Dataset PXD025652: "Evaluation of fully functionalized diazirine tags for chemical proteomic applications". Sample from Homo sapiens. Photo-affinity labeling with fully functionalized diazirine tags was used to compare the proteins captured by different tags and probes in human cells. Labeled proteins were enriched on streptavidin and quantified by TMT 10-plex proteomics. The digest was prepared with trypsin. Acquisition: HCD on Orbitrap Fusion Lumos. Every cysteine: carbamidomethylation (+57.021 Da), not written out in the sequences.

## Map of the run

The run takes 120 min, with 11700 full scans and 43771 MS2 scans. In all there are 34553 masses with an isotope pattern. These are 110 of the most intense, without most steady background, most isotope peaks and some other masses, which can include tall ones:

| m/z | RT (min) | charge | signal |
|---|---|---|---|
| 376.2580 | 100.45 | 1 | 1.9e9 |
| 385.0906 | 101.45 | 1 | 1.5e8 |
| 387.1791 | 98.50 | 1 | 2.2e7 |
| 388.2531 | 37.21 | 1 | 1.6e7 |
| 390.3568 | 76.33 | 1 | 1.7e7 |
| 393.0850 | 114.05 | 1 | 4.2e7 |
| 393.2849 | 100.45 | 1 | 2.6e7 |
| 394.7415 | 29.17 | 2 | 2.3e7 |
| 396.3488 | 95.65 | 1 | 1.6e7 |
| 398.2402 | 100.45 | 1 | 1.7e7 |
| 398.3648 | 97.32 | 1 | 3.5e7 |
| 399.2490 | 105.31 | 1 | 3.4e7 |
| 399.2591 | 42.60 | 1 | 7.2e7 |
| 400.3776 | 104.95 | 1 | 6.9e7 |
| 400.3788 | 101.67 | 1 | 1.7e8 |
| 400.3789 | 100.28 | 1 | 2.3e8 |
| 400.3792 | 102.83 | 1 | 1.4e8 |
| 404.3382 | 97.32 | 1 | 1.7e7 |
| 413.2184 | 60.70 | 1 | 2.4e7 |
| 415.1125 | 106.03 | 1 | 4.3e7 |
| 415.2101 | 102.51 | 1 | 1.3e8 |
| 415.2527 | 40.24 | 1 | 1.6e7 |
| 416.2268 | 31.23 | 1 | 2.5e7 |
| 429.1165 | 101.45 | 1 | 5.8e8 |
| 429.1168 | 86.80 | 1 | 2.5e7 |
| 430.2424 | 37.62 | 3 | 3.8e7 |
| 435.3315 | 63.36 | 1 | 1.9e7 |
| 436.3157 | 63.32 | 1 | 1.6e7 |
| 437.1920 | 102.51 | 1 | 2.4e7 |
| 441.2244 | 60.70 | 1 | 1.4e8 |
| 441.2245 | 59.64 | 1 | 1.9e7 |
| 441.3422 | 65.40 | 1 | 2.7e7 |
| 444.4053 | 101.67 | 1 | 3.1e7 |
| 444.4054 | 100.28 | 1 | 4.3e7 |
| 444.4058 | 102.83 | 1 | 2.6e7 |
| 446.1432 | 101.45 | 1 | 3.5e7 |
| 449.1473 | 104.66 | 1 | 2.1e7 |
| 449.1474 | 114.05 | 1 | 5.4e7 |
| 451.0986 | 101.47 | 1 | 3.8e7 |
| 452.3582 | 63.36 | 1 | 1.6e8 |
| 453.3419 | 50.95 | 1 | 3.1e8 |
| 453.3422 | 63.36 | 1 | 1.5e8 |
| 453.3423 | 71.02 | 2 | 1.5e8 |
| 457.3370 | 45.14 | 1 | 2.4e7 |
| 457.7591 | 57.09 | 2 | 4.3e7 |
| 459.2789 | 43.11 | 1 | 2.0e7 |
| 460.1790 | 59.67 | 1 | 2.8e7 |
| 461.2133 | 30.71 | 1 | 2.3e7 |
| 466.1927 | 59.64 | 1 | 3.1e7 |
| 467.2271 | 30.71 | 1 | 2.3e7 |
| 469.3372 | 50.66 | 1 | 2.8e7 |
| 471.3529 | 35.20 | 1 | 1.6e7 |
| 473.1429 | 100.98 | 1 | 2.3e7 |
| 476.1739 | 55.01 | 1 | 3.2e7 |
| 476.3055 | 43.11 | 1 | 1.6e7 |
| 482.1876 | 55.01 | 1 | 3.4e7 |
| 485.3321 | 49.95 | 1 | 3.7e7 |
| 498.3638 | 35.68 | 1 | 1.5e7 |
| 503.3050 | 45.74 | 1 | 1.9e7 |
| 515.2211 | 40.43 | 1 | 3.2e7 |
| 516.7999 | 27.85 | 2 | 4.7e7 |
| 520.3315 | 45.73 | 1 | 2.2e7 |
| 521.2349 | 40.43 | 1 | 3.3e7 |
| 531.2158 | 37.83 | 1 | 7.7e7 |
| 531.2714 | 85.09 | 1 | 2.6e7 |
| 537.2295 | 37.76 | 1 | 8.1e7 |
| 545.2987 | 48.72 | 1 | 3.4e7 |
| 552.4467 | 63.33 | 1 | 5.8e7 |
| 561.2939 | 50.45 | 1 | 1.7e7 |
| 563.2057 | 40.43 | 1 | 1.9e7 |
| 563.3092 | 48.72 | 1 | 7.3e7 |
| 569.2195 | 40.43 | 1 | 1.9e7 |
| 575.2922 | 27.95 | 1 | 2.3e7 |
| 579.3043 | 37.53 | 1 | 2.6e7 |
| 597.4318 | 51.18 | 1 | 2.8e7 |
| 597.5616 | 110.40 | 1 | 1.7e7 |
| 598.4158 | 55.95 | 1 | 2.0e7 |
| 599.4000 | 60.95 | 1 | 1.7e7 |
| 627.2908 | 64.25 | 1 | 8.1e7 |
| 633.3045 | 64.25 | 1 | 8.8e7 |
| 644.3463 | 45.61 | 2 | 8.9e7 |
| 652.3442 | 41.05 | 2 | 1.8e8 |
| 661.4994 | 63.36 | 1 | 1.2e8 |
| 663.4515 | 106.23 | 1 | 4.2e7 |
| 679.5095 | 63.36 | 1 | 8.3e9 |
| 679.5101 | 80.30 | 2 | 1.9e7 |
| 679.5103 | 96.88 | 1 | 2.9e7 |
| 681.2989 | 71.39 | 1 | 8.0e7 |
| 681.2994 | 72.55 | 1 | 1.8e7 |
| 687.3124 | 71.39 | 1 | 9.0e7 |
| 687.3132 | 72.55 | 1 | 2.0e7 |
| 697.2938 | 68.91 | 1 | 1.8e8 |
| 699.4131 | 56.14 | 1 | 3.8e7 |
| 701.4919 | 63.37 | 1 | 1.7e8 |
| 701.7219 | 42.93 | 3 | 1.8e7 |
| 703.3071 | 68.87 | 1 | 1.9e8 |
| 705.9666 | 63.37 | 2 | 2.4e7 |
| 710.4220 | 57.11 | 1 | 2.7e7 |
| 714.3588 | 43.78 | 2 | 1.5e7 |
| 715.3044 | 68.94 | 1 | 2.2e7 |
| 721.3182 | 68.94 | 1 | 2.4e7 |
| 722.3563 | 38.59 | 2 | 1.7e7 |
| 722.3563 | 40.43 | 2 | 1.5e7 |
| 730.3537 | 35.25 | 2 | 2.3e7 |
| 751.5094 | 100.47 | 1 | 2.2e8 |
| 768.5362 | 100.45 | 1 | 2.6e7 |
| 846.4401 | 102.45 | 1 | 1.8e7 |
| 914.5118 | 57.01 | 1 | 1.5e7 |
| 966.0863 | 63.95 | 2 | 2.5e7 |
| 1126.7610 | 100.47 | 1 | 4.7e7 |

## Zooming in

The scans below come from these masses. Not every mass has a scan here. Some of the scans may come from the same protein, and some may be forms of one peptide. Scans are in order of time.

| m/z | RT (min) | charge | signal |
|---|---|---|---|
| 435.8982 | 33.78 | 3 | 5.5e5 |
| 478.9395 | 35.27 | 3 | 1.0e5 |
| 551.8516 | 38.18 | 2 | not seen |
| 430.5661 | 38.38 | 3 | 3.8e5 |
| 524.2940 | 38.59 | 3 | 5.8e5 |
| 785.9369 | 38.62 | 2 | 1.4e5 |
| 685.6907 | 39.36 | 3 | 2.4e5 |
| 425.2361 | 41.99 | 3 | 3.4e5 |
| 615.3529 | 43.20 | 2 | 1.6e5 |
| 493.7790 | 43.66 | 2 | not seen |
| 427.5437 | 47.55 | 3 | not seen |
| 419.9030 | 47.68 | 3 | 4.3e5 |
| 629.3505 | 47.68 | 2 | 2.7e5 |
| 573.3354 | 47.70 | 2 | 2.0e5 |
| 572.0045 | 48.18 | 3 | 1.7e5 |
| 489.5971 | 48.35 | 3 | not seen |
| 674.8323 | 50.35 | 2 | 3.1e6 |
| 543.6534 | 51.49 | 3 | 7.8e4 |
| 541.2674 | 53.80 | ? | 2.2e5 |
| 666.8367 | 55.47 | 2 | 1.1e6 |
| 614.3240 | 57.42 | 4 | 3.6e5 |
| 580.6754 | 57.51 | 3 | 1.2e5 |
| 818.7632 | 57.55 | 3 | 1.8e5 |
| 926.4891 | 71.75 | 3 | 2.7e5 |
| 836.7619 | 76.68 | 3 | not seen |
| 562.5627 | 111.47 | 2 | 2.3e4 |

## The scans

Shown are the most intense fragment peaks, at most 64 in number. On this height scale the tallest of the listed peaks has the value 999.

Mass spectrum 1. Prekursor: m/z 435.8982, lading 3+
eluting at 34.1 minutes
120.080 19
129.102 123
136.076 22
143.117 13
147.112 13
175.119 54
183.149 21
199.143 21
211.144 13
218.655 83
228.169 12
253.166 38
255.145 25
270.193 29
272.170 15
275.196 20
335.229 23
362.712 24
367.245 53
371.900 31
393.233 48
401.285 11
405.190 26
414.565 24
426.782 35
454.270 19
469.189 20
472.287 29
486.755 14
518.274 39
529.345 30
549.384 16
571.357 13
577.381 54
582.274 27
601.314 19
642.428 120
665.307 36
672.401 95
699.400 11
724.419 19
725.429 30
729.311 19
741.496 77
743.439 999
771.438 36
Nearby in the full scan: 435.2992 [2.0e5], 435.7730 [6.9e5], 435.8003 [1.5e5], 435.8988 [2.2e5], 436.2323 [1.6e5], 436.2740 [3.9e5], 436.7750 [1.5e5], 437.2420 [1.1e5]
Peak identities:
- 175.119: y1
- 253.166: b2-NH3
- 270.193: b2
- 362.712: b6++
- 367.245: b3
- 414.565: precursor-CH4SO+++
- 469.189: y3
- 549.384: a5
- 577.381: b5
- 582.274: y4
- 665.307: y5-CH4SO
- 724.419: b6
- 729.311: y5
Candidates, best first:
* LRPPIM[Oxidation]IM[Dioxidation]MR (unlikely)
* LRPPIM[Oxidation]IMM[Dioxidation]R (unlikely)
These differ only in where the modification sits.
Source protein: Lanosterol 14-alpha demethylase (CYP51A1, Q16850), if the peptide is right

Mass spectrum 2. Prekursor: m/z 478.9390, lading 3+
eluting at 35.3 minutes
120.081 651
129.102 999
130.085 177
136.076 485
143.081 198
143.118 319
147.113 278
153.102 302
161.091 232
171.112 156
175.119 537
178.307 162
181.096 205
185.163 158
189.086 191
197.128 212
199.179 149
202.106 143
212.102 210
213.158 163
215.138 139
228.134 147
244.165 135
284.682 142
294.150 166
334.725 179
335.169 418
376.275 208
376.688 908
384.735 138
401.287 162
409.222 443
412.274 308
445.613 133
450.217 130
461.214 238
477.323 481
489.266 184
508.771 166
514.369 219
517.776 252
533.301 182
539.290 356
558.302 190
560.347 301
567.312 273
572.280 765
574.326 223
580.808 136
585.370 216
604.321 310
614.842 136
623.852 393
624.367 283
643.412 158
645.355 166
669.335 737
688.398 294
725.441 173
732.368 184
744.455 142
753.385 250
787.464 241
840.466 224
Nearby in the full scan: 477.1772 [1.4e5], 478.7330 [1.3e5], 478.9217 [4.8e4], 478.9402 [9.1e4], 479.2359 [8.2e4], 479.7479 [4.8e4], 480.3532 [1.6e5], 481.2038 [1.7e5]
Peak identities: -
Candidates, best first: not identified

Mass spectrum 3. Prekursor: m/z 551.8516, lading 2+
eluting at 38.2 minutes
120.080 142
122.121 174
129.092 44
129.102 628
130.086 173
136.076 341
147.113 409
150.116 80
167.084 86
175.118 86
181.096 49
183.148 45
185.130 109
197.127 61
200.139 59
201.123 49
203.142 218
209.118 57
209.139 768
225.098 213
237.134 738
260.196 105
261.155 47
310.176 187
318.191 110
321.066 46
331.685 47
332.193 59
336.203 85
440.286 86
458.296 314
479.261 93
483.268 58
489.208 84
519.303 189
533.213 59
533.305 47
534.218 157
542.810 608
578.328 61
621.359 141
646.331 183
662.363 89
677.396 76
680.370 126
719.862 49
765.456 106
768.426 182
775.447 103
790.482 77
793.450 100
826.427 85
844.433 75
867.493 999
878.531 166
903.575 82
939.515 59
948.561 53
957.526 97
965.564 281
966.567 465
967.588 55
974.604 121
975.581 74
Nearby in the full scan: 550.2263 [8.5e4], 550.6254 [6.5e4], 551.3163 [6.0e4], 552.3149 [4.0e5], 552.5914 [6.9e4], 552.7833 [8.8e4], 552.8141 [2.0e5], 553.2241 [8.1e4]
Peak identities:
- 120.080: imm. F
- 129.102: y1-H2O
- 130.086: y1-NH3
- 147.113: y1
- 200.139: b2
- 261.155: y2
- 332.193: y3
- 479.261: y4
- 578.328: y5
- 677.396: y6
- 790.482: y7
- 974.604: y9
Candidates, best first:
* KAILVVFANK (probable)
Source protein: ADP-ribosylation factor-like protein 1 (ARL1, P40616)
Further peaks fit a co-eluting peptide: HVVFYPTLK (2+, m/z 552.31): b2 237.134, y2 260.196, b3 336.203, y4 458.296, b4 483.268, y5 621.359, b5 646.331, y6 768.426, b7 844.433, y7 867.493, y8 966.567

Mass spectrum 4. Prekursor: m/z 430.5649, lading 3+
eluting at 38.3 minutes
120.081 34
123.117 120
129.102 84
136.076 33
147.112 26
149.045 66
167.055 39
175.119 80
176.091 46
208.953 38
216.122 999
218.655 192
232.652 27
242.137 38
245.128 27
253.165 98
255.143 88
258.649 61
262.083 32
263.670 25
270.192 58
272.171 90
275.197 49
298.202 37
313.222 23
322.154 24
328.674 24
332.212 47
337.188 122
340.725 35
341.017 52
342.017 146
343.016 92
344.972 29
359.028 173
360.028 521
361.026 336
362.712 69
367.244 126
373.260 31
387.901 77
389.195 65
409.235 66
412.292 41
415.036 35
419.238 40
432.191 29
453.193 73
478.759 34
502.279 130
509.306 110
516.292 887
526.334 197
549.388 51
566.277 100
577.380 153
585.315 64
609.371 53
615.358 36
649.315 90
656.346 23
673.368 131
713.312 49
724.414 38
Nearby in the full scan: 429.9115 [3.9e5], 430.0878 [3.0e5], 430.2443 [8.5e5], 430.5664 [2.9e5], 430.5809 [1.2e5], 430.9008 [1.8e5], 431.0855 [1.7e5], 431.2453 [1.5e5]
Peak identities:
- 175.119: y1
- 232.652: b4++
- 253.165: b2-NH3
- 270.192: b2
- 322.154: y2
- 362.712: b6++
- 367.244: b3
- 389.195: y3-CH4SO
- 409.235: precursor-CH4SO+++
- 453.193: y3
- 502.279: y4-CH4SO
- 549.388: a5
- 566.277: y4
- 577.380: b5
- 649.315: y5-CH4SO
- 713.312: y5
- 724.414: b6
Candidates, best first:
* LRPPIM[Oxidation]IMM[Oxidation]R (likely)
* LRPPIM[Oxidation]IM[Oxidation]MR (unlikely)
These differ only in where the modification sits.
Source protein: Lanosterol 14-alpha demethylase (CYP51A1, Q16850)

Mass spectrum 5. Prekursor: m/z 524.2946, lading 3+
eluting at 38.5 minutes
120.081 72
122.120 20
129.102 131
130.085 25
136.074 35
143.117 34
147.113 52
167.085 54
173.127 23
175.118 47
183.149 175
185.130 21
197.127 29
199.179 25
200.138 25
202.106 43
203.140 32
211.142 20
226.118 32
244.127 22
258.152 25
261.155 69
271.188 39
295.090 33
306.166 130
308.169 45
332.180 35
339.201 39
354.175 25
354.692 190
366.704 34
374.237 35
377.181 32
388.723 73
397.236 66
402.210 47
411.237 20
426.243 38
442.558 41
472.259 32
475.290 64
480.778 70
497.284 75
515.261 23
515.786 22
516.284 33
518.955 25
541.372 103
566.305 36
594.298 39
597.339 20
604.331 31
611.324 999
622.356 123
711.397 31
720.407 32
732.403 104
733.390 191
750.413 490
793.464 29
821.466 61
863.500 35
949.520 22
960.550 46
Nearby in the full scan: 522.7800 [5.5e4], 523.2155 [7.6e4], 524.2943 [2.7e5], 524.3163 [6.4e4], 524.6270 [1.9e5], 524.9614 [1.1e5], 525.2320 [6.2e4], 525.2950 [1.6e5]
Peak identities:
- 120.081: imm. F
- 129.102: y1-H2O
- 130.085: y1-NH3
- 147.113: y1
- 183.149: internal-PI-CO
- 211.142: internal-PI
- 244.127: y2-NH3
- 258.152: b2
- 261.155: y2
- 306.166: b6++
- 339.201: internal-PIQ
- 354.175: internal-PAAN
- 354.692: b7++
- 366.704: y6-H2O++
- 374.237: y3
- 377.181: internal-QFT
- 411.237: b8++
- 426.243: b4
- 472.259: y8-NH3++
- 475.290: y4
- 480.778: y8++
- 497.284: b5
- 594.298: b6-NH3
- 611.324: b6
- 622.356: y5
- 732.403: y6-H2O
- 733.390: y6-NH3
- 750.413: y6
- 793.464: a8
- 821.466: b8
- 863.500: y7
- 949.520: b9
- 960.550: y8
Candidates, best first:
* TRPAANPIQFTLNK (confident)
Source protein: Ribonucleoside-diphosphate reductase large subunit (RRM1, P23921)

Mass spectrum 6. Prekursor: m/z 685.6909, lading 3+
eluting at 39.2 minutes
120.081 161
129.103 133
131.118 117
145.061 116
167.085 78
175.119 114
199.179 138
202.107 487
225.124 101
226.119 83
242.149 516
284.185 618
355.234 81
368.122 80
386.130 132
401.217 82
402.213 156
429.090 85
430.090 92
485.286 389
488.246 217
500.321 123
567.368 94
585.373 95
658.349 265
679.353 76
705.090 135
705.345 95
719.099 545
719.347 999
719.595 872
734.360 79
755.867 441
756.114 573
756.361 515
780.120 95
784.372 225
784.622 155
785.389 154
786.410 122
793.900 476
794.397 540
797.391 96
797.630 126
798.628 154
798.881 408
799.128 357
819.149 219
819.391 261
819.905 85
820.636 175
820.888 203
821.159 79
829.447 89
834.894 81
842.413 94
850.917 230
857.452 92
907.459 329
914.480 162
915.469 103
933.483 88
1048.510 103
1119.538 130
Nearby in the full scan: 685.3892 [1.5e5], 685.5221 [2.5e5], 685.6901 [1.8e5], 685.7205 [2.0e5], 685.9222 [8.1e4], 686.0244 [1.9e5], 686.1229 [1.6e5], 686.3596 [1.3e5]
Peak identities:
- 120.081: imm. F
- 175.119: y1
- 225.124: b2-NH3
- 242.149: b2
- 355.234: b3
- 401.217: y3
- 488.246: y4
- 658.349: y6
- 719.347: b13-NH3++
- 785.389: y14-NH3++
- 786.410: y7
- 793.900: y14++
- 794.397: y14++ iso1
- 842.413: y15-NH3++
- 850.917: y15++
- 907.459: y16++
- 915.469: y8-H2O
- 933.483: y8
- 1048.510: y9
- 1119.538: y10
Candidates, best first:
* IQINPQNKADFQGISPER (confident)
Source protein: Dolichyl-diphosphooligosaccharide--protein glycosyltransferase subunit DAD1 (DAD1, P61803)

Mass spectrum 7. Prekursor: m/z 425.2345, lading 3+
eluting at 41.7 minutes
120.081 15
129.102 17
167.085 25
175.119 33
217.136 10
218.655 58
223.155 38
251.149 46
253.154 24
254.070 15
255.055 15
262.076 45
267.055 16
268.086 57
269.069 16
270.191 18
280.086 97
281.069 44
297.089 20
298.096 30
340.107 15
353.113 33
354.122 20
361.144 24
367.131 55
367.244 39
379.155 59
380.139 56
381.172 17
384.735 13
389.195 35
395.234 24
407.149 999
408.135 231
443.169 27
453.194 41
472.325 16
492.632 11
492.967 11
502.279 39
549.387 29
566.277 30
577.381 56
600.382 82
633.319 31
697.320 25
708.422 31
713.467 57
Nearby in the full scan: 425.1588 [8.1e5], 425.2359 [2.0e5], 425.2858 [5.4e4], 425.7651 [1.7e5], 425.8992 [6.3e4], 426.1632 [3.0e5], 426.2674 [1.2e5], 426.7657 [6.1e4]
Peak identities:
- 175.119: y1
- 270.191: b2
- 367.244: b3
- 389.195: y3-CH4SO
- 453.194: y3
- 502.279: y4-CH4SO
- 549.387: a5
- 566.277: y4
- 577.381: b5
- 633.319: y5-CH4SO
- 697.320: y5
- 708.422: b6
Candidates, best first:
* LRPPIMIM[Oxidation]MR (possible)
* LRPPIMIMM[Oxidation]R (possible)
These differ only in where the modification sits.
Source protein: Lanosterol 14-alpha demethylase (CYP51A1, Q16850)

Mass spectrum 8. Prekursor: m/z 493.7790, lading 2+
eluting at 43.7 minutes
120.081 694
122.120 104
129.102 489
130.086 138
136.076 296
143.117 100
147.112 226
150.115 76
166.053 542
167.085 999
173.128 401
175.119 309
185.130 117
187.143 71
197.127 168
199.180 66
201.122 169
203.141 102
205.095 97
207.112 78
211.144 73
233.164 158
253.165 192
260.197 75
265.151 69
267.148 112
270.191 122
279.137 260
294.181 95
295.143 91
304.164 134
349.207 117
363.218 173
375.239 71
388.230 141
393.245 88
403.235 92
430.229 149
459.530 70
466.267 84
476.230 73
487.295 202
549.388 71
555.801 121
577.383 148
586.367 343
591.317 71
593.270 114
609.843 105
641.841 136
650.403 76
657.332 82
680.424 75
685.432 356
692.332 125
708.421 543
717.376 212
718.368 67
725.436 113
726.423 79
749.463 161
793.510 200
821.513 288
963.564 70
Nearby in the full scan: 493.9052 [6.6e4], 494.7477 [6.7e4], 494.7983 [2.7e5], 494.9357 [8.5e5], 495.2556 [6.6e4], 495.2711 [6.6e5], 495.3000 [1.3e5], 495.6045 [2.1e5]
Peak identities:
- 166.053: y1
- 253.165: b2-NH3
- 270.191: b2
- 279.137: y2
- 549.388: a5
- 577.383: b5
- 680.424: a6
- 708.421: b6
- 717.376: y6
- 793.510: a7
- 821.513: b7
Candidates, best first:
* LRPPIMIM[Oxidation] (probable)
Source protein: Lanosterol 14-alpha demethylase (CYP51A1, Q16850)

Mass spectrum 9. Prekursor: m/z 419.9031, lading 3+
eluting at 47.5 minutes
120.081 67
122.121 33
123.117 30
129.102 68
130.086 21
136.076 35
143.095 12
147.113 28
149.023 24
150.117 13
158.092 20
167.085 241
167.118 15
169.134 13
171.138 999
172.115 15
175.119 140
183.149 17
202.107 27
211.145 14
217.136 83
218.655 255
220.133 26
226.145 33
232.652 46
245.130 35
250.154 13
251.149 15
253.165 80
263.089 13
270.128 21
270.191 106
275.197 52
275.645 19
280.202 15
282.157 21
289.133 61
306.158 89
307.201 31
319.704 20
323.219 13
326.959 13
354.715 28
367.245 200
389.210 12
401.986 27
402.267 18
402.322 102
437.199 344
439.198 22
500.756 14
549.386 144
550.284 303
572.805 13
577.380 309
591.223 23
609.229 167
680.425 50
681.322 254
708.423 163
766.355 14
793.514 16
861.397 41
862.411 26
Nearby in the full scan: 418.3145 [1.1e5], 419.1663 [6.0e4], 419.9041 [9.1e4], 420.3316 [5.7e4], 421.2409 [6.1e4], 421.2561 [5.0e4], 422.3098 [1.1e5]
Compared with scan 8, the neutral mass is about 271.14 Da heavier. The peaks in common include scan 8's b2, b5 and b6. Shifted by that mass: that scan's y1 to 437.199 (y3 here), y2 to 550.284 (y4 here).
Peak identities:
- 158.092: y1-NH3
- 175.119: y1
- 183.149: internal-PI-CO
- 211.145: internal-PI
- 217.136: internal-IM-CO
- 232.652: b4++
- 245.130: internal-IM
- 253.165: b2-NH3
- 263.089: internal-MM
- 270.191: b2
- 275.645: y4++
- 289.133: y2-NH3
- 306.158: y2
- 354.715: b6++
- 367.245: b3
- 437.199: y3
- 549.386: a5
- 550.284: y4
- 572.805: y9++
- 577.380: b5
- 680.425: a6
- 681.322: y5
- 708.423: b6
Candidates, best first:
* LRPPIMIMMR (confident)
Source protein: Lanosterol 14-alpha demethylase (CYP51A1, Q16850)

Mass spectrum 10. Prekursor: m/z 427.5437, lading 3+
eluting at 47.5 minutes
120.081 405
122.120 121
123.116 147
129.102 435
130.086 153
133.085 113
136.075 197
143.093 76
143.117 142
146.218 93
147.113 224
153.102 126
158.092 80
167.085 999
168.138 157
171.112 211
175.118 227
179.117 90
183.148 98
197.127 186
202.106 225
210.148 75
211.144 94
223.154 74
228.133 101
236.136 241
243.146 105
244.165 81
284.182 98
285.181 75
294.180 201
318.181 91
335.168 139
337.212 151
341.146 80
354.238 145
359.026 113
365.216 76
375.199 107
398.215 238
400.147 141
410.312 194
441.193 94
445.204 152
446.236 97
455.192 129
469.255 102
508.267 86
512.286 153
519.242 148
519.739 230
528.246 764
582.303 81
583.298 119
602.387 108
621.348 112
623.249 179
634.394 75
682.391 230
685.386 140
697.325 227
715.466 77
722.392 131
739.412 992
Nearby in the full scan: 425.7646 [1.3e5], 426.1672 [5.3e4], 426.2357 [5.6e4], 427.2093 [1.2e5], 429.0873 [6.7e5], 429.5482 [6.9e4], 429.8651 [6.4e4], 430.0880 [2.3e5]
Peak identities:
- 120.081: imm. F
- 129.102: y1-H2O
- 130.086: y1-NH3
- 147.113: y1
- 197.127: y3++
- 243.146: b2
- 294.180: y2
- 519.242: y9++
- 519.739: y9++ iso1
Candidates, best first:
* KNEEAADEVFK via the M+1 peak (unlikely)
Source protein: Tyrosine-protein kinase ABL1 (ABL1, P00519), if the peptide is right

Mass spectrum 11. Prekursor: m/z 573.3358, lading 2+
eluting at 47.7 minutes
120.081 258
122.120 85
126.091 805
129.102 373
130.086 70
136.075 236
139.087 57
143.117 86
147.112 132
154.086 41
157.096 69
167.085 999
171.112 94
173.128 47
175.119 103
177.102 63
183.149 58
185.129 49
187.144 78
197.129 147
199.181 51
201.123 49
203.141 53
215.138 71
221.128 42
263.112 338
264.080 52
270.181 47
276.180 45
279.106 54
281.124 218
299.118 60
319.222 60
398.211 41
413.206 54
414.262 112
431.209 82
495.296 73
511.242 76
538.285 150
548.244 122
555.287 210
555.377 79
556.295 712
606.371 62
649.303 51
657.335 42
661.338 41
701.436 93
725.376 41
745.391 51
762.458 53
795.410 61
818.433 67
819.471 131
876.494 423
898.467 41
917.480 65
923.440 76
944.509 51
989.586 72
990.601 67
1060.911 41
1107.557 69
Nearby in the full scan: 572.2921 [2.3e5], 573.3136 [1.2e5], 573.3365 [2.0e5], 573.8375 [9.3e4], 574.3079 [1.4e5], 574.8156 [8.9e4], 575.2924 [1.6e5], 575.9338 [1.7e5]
Peak identities:
- 120.081: imm. F
- 129.102: a2
- 130.086: y1-NH3
- 139.087: b2-H2O
- 147.112: y1
- 157.096: b2
- 270.181: b3
- 495.296: y10++
- 606.371: y5
- 762.458: y7
- 819.471: y8
- 876.494: y9
- 989.586: y10
Candidates, best first:
* GVIGGGVFQAIK (confident)
Source protein: Mitochondrial import inner membrane translocase subunit Tim17-B (TIMM17B, O60830)

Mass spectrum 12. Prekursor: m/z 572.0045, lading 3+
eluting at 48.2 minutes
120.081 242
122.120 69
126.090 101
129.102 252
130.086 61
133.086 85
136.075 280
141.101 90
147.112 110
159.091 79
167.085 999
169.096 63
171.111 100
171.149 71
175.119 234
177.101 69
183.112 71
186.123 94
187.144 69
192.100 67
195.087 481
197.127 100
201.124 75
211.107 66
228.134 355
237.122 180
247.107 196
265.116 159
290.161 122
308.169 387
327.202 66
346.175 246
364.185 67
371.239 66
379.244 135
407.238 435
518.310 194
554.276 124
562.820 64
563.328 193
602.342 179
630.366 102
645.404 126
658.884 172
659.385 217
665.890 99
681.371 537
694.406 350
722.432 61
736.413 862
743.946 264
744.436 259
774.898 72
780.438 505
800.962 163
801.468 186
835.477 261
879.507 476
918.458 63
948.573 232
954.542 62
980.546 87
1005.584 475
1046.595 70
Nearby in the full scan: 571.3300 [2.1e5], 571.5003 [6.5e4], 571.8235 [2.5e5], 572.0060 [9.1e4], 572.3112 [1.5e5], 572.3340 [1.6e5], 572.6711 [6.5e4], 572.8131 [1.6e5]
Peak identities:
- 129.102: y1-H2O
- 130.086: y1-NH3
- 147.112: y1
- 159.091: imm. W
- 169.096: y2++
- 211.107: b2-NH3
- 228.134: b2
- 327.202: b3
- 602.342: y11++
- 658.884: y12++
- 659.385: y12++ iso1
- 694.406: y13++
- 743.946: y14++
- 800.962: y15++
- 801.468: y15++ iso1
Candidates, best first:
* LNVAIVRPSIVGASW[Trp->Kynurenin]K (unlikely)
Source protein: Fatty acyl-CoA reductase 1 (FAR1, Q8WVX9), if the peptide is right

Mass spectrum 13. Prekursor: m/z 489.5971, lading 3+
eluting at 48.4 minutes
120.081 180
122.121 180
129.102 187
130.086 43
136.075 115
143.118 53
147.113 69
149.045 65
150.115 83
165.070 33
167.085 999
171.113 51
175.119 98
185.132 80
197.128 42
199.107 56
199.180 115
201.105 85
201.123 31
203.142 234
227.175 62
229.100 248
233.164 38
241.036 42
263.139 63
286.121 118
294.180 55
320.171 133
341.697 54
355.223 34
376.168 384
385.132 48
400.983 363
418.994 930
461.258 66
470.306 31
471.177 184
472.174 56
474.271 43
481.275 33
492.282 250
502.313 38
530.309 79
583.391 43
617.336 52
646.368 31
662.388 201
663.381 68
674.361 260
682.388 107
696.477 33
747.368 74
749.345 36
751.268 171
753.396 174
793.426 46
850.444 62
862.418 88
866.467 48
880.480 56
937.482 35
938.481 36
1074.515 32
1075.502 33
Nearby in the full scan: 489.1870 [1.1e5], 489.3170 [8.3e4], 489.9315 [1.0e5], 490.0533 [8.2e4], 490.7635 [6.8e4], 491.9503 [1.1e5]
Peak identities:
- 120.081: imm. F
- 129.102: y1-H2O
- 130.086: y1-NH3
- 136.075: imm. Y
- 147.113: y1
- 294.180: y2
- 320.171: b2
- 474.271: y4-H2O
- 492.282: y4
- 502.313: a4
- 530.309: b4
- 617.336: b5
- 646.368: a6
- 662.388: y6
- 674.361: b6
- 793.426: y7
- 850.444: y8
- 862.418: b8
- 937.482: y9
- 938.481: y9 iso1
Candidates, best first:
* RYPLSGMGLPTFK (confident)
Source protein: Alkyldihydroxyacetonephosphate synthase, peroxisomal (AGPS, O00116)

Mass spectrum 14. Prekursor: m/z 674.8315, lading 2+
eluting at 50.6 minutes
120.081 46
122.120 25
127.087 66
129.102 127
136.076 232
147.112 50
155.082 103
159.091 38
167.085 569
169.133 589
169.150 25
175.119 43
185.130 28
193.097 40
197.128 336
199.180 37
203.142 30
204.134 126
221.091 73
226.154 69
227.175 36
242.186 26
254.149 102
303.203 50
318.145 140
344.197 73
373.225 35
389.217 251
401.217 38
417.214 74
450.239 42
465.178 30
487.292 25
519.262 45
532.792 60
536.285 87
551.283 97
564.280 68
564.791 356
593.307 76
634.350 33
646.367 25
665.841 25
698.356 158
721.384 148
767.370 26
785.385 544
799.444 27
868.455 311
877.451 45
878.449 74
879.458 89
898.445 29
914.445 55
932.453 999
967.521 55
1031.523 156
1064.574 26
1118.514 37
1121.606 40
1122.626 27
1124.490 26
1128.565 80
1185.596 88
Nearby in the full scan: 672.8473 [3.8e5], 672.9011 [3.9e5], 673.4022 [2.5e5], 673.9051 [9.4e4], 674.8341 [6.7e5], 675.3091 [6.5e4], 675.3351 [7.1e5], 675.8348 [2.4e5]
Peak identities:
- 120.081: imm. F
- 127.087: internal-GP-CO
- 129.102: y1-H2O
- 136.076: imm. Y
- 147.112: y1
- 155.082: internal-GP
- 169.133: internal-PV-CO
- 193.097: a2
- 197.128: internal-PV
- 204.134: y2
- 221.091: b2
- 254.149: internal-GPV
- 303.203: y3
- 318.145: b3
- 344.197: internal-PVF
- 389.217: a4
- 401.217: internal-GPVF
- 417.214: b4
- 450.239: y4
- 532.792: y10-CH4SO++
- 536.285: a5
- 551.283: y5
- 564.280: b5
- 564.791: y10++
- 593.307: y11++
- 698.356: y6
- 721.384: y7-CH4SO
- 767.370: y7-H2O
- 785.385: y7
- 868.455: y8-CH4SO
- 914.445: y8-H2O
- 932.453: y8
- 967.521: y9-CH4SO
- 1031.523: y9
- 1064.574: y10-CH4SO
- 1128.565: y10
- 1185.596: y11
Candidates, best first:
* YGPVFSFTM[Oxidation]VGK (confident)
Source protein: Lanosterol 14-alpha demethylase (CYP51A1, Q16850)

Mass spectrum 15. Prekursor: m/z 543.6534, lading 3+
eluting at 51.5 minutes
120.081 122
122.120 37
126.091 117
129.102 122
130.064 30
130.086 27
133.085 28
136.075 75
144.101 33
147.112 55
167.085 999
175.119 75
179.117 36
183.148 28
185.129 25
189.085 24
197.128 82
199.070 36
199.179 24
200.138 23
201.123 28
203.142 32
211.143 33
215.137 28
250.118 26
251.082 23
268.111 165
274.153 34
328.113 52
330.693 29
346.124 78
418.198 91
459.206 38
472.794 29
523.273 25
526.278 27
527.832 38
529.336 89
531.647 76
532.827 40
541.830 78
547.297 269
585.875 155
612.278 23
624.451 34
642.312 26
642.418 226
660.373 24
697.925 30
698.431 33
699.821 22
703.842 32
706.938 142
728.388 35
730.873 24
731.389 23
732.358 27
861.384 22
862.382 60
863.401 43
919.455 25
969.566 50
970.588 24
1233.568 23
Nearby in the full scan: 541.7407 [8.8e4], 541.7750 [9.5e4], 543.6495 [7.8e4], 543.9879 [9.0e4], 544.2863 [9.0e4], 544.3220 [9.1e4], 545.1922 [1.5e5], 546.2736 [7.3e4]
Peak identities:
- 120.081: imm. F
- 175.119: y1
- 189.085: a2
- 199.070: b2-H2O
- 274.153: y4++
- 328.113: b3-H2O
- 330.693: y5++
- 346.124: b3
- 459.206: b4
- 472.794: y7++
- 529.336: y8++
- 532.827: b9-H2O++
- 541.830: b9++
- 547.297: y4
- 585.875: y9++
- 642.418: y10++
- 660.373: y5
- 697.925: y11-H2O++
- 698.431: y11-NH3++
- 706.938: y11++
- 969.566: b8
Candidates, best first:
* [Formyl]-STELLIRKLPFQR (probable)
Source protein: Histone H3.3 (H3-3A, P84243) (or a close relative)

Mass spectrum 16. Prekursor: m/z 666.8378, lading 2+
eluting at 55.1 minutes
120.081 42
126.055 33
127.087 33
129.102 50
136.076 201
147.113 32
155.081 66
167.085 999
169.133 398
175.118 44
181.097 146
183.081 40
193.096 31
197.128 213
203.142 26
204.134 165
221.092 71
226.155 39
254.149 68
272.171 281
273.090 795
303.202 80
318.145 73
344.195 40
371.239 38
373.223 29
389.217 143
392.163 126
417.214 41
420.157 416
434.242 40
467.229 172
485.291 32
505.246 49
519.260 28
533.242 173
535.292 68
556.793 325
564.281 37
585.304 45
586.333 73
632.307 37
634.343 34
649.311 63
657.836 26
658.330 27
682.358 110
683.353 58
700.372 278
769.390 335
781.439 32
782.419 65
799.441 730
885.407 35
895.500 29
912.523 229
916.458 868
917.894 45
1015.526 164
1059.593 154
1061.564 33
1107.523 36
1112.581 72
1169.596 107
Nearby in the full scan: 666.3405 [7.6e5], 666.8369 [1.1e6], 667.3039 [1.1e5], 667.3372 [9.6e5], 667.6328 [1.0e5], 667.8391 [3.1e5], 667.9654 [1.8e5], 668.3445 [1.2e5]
Against scan 14, this peptide measures about 15.99 Da lighter. Shared peaks include that scan's b2, b3, b4, b5, y1, y2 and y3. Shifted by that mass: scan 14's y4 to 434.242, y5 to 535.292, y6 to 682.358, y7 to 769.390, y8 to 916.458.
Peak identities:
- 120.081: imm. F
- 129.102: y1-H2O
- 136.076: imm. Y
- 147.113: y1
- 193.096: a2
- 204.134: y2
- 221.092: b2
- 254.149: internal-GPV
- 303.202: y3
- 318.145: b3
- 344.195: internal-PVF
- 389.217: a4
- 417.214: b4
- 434.242: y4
- 535.292: y5
- 556.793: y10++
- 564.281: b5
- 585.304: y11++
- 657.836: precursor-H2O++
- 682.358: y6
- 769.390: y7
- 916.458: y8
- 1015.526: y9
- 1112.581: y10
- 1169.596: y11
Candidates, best first:
* YGPVFSFTMVGK (confident)
Source protein: Lanosterol 14-alpha demethylase (CYP51A1, Q16850)

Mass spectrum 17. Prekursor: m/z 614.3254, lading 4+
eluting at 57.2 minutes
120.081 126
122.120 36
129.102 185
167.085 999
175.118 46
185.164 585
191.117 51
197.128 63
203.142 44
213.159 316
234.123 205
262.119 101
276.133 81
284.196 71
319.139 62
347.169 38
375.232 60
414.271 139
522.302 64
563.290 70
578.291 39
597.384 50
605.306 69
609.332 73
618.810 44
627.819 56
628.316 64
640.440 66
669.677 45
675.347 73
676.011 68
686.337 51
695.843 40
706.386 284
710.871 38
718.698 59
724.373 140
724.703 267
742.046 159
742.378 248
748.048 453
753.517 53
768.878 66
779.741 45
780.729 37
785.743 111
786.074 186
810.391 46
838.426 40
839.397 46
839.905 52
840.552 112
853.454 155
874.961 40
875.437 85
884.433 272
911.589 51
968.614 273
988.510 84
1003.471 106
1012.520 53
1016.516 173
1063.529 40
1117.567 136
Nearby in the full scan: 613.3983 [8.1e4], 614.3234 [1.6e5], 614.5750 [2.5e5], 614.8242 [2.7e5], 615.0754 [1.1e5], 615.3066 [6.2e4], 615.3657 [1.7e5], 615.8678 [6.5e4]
Peak identities:
- 120.081: imm. F
- 175.118: y1
- 185.164: a2
- 213.159: b2
- 276.133: internal-AFG
- 284.196: b3
- 347.169: internal-AFGA
- 375.232: y3
- 522.302: y4
- 609.332: y5
- 618.810: y10-H2O++
- 627.819: y10++
- 628.316: y10++ iso1
- 675.347: y18+++
- 706.386: y6
- 710.871: b14-H2O++
- 724.373: y19+++
- 724.703: y19+++ iso1
- 748.048: y20+++
- 785.743: y21+++
- 786.074: y21+++ iso1
- 853.454: y7
- 874.961: b16++
- 875.437: y15-H2O++
- 884.433: y15++
- 1012.520: y18++
- 1016.516: y8
- 1117.567: y9
Candidates, best first:
* VLAFGAKPDSTLHTYFPSFLSR (confident)
Source protein: Transmembrane protein 214 (TMEM214, Q6NUQ4)

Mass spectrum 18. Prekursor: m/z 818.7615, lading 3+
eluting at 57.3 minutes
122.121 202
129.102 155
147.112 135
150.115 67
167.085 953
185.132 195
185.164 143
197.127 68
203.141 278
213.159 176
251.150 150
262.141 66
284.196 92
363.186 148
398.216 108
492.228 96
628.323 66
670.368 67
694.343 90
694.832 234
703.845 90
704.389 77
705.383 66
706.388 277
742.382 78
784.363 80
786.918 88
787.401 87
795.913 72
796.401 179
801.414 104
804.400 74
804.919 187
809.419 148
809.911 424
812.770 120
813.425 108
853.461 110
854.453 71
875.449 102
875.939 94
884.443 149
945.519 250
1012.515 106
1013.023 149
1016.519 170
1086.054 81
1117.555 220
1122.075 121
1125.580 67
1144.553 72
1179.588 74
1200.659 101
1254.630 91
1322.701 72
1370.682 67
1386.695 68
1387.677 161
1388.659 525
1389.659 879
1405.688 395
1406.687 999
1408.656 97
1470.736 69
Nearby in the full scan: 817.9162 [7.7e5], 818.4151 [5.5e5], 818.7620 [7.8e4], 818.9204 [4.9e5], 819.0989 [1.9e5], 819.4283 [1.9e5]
Same neutral mass as scan 17, in a different charge state and at about the same time. The peaks in common include scan 17's b2, b3, y6, y7, y8, y9, y15++ and y18++.
Peak identities:
- 185.164: a2
- 213.159: b2
- 284.196: b3
- 706.388: y6
- 801.414: b15++
- 812.770: precursor-H2O+++
- 853.461: y7
- 875.449: y15-H2O++
- 875.939: y15-NH3++
- 884.443: y15++
- 1012.515: y18++
- 1013.023: y18++ iso1
- 1016.519: y8
- 1086.054: y19++
- 1117.555: y9
- 1200.659: b12
- 1254.630: y10
Candidates, best first:
* VLAFGAKPDSTLHTYFPSFLSR (probable)
Source protein: Transmembrane protein 214 (TMEM214, Q6NUQ4)

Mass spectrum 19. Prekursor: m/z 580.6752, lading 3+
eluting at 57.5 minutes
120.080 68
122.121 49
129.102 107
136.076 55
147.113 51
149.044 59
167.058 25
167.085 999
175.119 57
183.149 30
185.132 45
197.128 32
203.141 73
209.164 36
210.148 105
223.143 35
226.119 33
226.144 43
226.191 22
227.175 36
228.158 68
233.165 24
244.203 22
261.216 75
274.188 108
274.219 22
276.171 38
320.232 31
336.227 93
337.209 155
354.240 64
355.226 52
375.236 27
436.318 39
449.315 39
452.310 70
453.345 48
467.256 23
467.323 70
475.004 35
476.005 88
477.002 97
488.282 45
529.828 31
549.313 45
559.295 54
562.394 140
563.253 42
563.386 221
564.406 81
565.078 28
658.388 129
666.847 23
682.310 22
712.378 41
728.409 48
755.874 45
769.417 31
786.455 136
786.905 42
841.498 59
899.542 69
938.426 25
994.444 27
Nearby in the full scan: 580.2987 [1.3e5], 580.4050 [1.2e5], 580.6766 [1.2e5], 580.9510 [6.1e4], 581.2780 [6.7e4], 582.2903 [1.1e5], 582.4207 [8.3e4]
Peak identities:
- 120.080: imm. F
- 175.119: y1
- 274.188: y2
- 276.171: b2
- 375.236: b3
- 488.282: y4
- 658.388: y6
- 728.409: b6
- 769.417: y7-NH3
- 786.455: y7
- 841.498: b7
- 899.542: y8
Candidates, best first:
* FKVPQQILQGLVDVR (confident)
Source protein: Monoacylglycerol lipase ABHD6 (ABHD6, Q9BV23)

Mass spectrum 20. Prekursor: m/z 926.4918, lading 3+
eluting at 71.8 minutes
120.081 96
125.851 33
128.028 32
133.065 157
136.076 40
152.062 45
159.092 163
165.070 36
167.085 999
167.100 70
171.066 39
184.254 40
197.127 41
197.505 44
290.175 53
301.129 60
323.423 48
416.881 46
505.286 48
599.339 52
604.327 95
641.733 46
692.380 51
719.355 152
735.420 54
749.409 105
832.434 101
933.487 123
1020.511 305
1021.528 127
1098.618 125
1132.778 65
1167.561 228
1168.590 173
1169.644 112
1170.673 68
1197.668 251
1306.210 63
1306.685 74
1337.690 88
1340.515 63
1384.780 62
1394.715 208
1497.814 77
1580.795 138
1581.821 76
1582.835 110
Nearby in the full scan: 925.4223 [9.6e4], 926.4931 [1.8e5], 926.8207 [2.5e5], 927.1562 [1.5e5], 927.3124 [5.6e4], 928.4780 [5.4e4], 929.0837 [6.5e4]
Peak identities:
- 120.081: imm. F
- 159.092: imm. W
- 301.129: internal-WGG
- 505.286: b10-H2O++
- 599.339: b12++
- 604.327: y5
- 692.380: b13++
- 719.355: y6
- 749.409: b15++
- 832.434: y7
- 933.487: y8
- 1020.511: y9
- 1021.528: y19++
- 1098.618: b11
- 1167.561: y10
- 1197.668: b12
- 1337.690: y12
- 1394.715: y13
- 1497.814: b15
- 1580.795: y14
Candidates, best first:
* IRAPQIGGSFAVWGGLFSTIDCGLVR (probable)
Source protein: Mitochondrial import inner membrane translocase subunit Tim17-B (TIMM17B, O60830)

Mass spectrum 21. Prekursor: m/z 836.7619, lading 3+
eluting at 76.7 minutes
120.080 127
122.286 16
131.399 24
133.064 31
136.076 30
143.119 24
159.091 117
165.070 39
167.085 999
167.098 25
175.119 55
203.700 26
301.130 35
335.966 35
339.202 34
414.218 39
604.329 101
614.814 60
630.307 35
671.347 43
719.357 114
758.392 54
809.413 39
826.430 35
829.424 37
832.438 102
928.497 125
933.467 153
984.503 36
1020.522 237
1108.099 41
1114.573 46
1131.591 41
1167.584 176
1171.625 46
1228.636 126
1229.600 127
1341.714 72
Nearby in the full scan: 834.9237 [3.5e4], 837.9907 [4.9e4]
Compared with scan 20, the neutral mass is about 269.19 Da lighter. The peaks in common include that scan's y5, y6, y7, y9 and y10. Shifted by that mass: scan 20's b11 to 829.424 (b9 here), b12 to 928.497 (b10 here), b15 to 1228.636 (b13 here).
Peak identities:
- 120.080: imm. F
- 159.091: imm. W
- 175.119: y1
- 301.130: internal-WGG
- 414.218: internal-AVWG
- 604.329: y5
- 719.357: y6
- 758.392: b8
- 829.424: b9
- 832.438: y7
- 928.497: b10
- 984.503: y18-NH3++
- 1020.522: y9
- 1114.573: b11
- 1167.584: y10
- 1228.636: b13
- 1341.714: b14
Candidates, best first:
* APQIGGSFAVWGGLFSTIDCGLVR (probable)
Source protein: Mitochondrial import inner membrane translocase subunit Tim17-B (TIMM17B, O60830)

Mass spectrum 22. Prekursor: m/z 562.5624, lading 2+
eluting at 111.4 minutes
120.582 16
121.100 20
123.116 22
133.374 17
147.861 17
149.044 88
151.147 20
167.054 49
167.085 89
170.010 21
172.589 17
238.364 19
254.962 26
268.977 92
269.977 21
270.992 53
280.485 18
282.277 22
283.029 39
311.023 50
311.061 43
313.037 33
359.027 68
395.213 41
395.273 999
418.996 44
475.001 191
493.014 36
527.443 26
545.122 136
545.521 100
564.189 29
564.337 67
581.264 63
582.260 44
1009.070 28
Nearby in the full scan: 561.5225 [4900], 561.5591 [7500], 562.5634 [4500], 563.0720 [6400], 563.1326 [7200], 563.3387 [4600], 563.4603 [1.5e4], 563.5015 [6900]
Peak identities: -
Candidates, best first: not identified

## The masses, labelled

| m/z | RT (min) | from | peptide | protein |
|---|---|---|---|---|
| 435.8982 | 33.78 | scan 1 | LRPPIM[Oxidation]IM[Dioxidation]MR (only a guess) | CYP51A1, if the peptide is right |
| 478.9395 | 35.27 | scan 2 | unlabelled | - |
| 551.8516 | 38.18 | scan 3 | KAILVVFANK | ARL1 |
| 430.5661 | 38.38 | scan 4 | LRPPIM[Oxidation]IMM[Oxidation]R (site uncertain) | CYP51A1 |
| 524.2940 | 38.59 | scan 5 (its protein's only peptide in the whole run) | TRPAANPIQFTLNK | RRM1 (rests on one peptide) |
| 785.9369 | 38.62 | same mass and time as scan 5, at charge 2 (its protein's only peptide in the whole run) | TRPAANPIQFTLNK | RRM1 (rests on one peptide) |
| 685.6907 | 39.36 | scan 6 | IQINPQNKADFQGISPER | DAD1 |
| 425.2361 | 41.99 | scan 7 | LRPPIMIM[Oxidation]MR (site uncertain) | CYP51A1 |
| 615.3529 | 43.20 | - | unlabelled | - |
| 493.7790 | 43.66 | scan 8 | LRPPIMIM[Oxidation] | CYP51A1 |
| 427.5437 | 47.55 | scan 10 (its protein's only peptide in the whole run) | KNEEAADEVFK via the M+1 peak (only a guess) | ABL1, if the peptide is right (rests on one peptide) |
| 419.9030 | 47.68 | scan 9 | LRPPIMIMMR | CYP51A1 |
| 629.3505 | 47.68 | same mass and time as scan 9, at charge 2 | LRPPIMIMMR | CYP51A1 |
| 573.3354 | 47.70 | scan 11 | GVIGGGVFQAIK | TIMM17B |
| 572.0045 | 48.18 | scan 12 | LNVAIVRPSIVGASW[Trp->Kynurenin]K (only a guess) | FAR1, if the peptide is right |
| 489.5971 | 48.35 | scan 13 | RYPLSGMGLPTFK | AGPS |
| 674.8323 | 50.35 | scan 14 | YGPVFSFTM[Oxidation]VGK | CYP51A1 |
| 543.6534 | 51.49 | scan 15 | [Formyl]-STELLIRKLPFQR | H3-3A (or a close relative) |
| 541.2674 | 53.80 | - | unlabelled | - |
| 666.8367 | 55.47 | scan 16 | YGPVFSFTMVGK | CYP51A1 |
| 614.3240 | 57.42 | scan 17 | VLAFGAKPDSTLHTYFPSFLSR | TMEM214 |
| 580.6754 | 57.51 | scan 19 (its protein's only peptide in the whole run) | FKVPQQILQGLVDVR | ABHD6 (rests on one peptide) |
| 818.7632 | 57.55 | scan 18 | VLAFGAKPDSTLHTYFPSFLSR | TMEM214 |
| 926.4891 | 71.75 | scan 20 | IRAPQIGGSFAVWGGLFSTIDCGLVR | TIMM17B |
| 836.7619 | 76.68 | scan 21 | APQIGGSFAVWGGLFSTIDCGLVR | TIMM17B |
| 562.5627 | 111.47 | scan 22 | unlabelled | - |

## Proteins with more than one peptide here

- Scans 4, 7, 8, 9, 14 and 16: 3 peptides of Lanosterol 14-alpha demethylase (CYP51A1, Q16850). These scans cover residues 98-109 and 379-388 of its 509 residues. Scan 1 may belong here too.
- Scans 11, 20 and 21: 3 peptides of Mitochondrial import inner membrane translocase subunit Tim17-B (TIMM17B, O60830). These scans cover residues 24-35 and 57-82 of its 172 residues.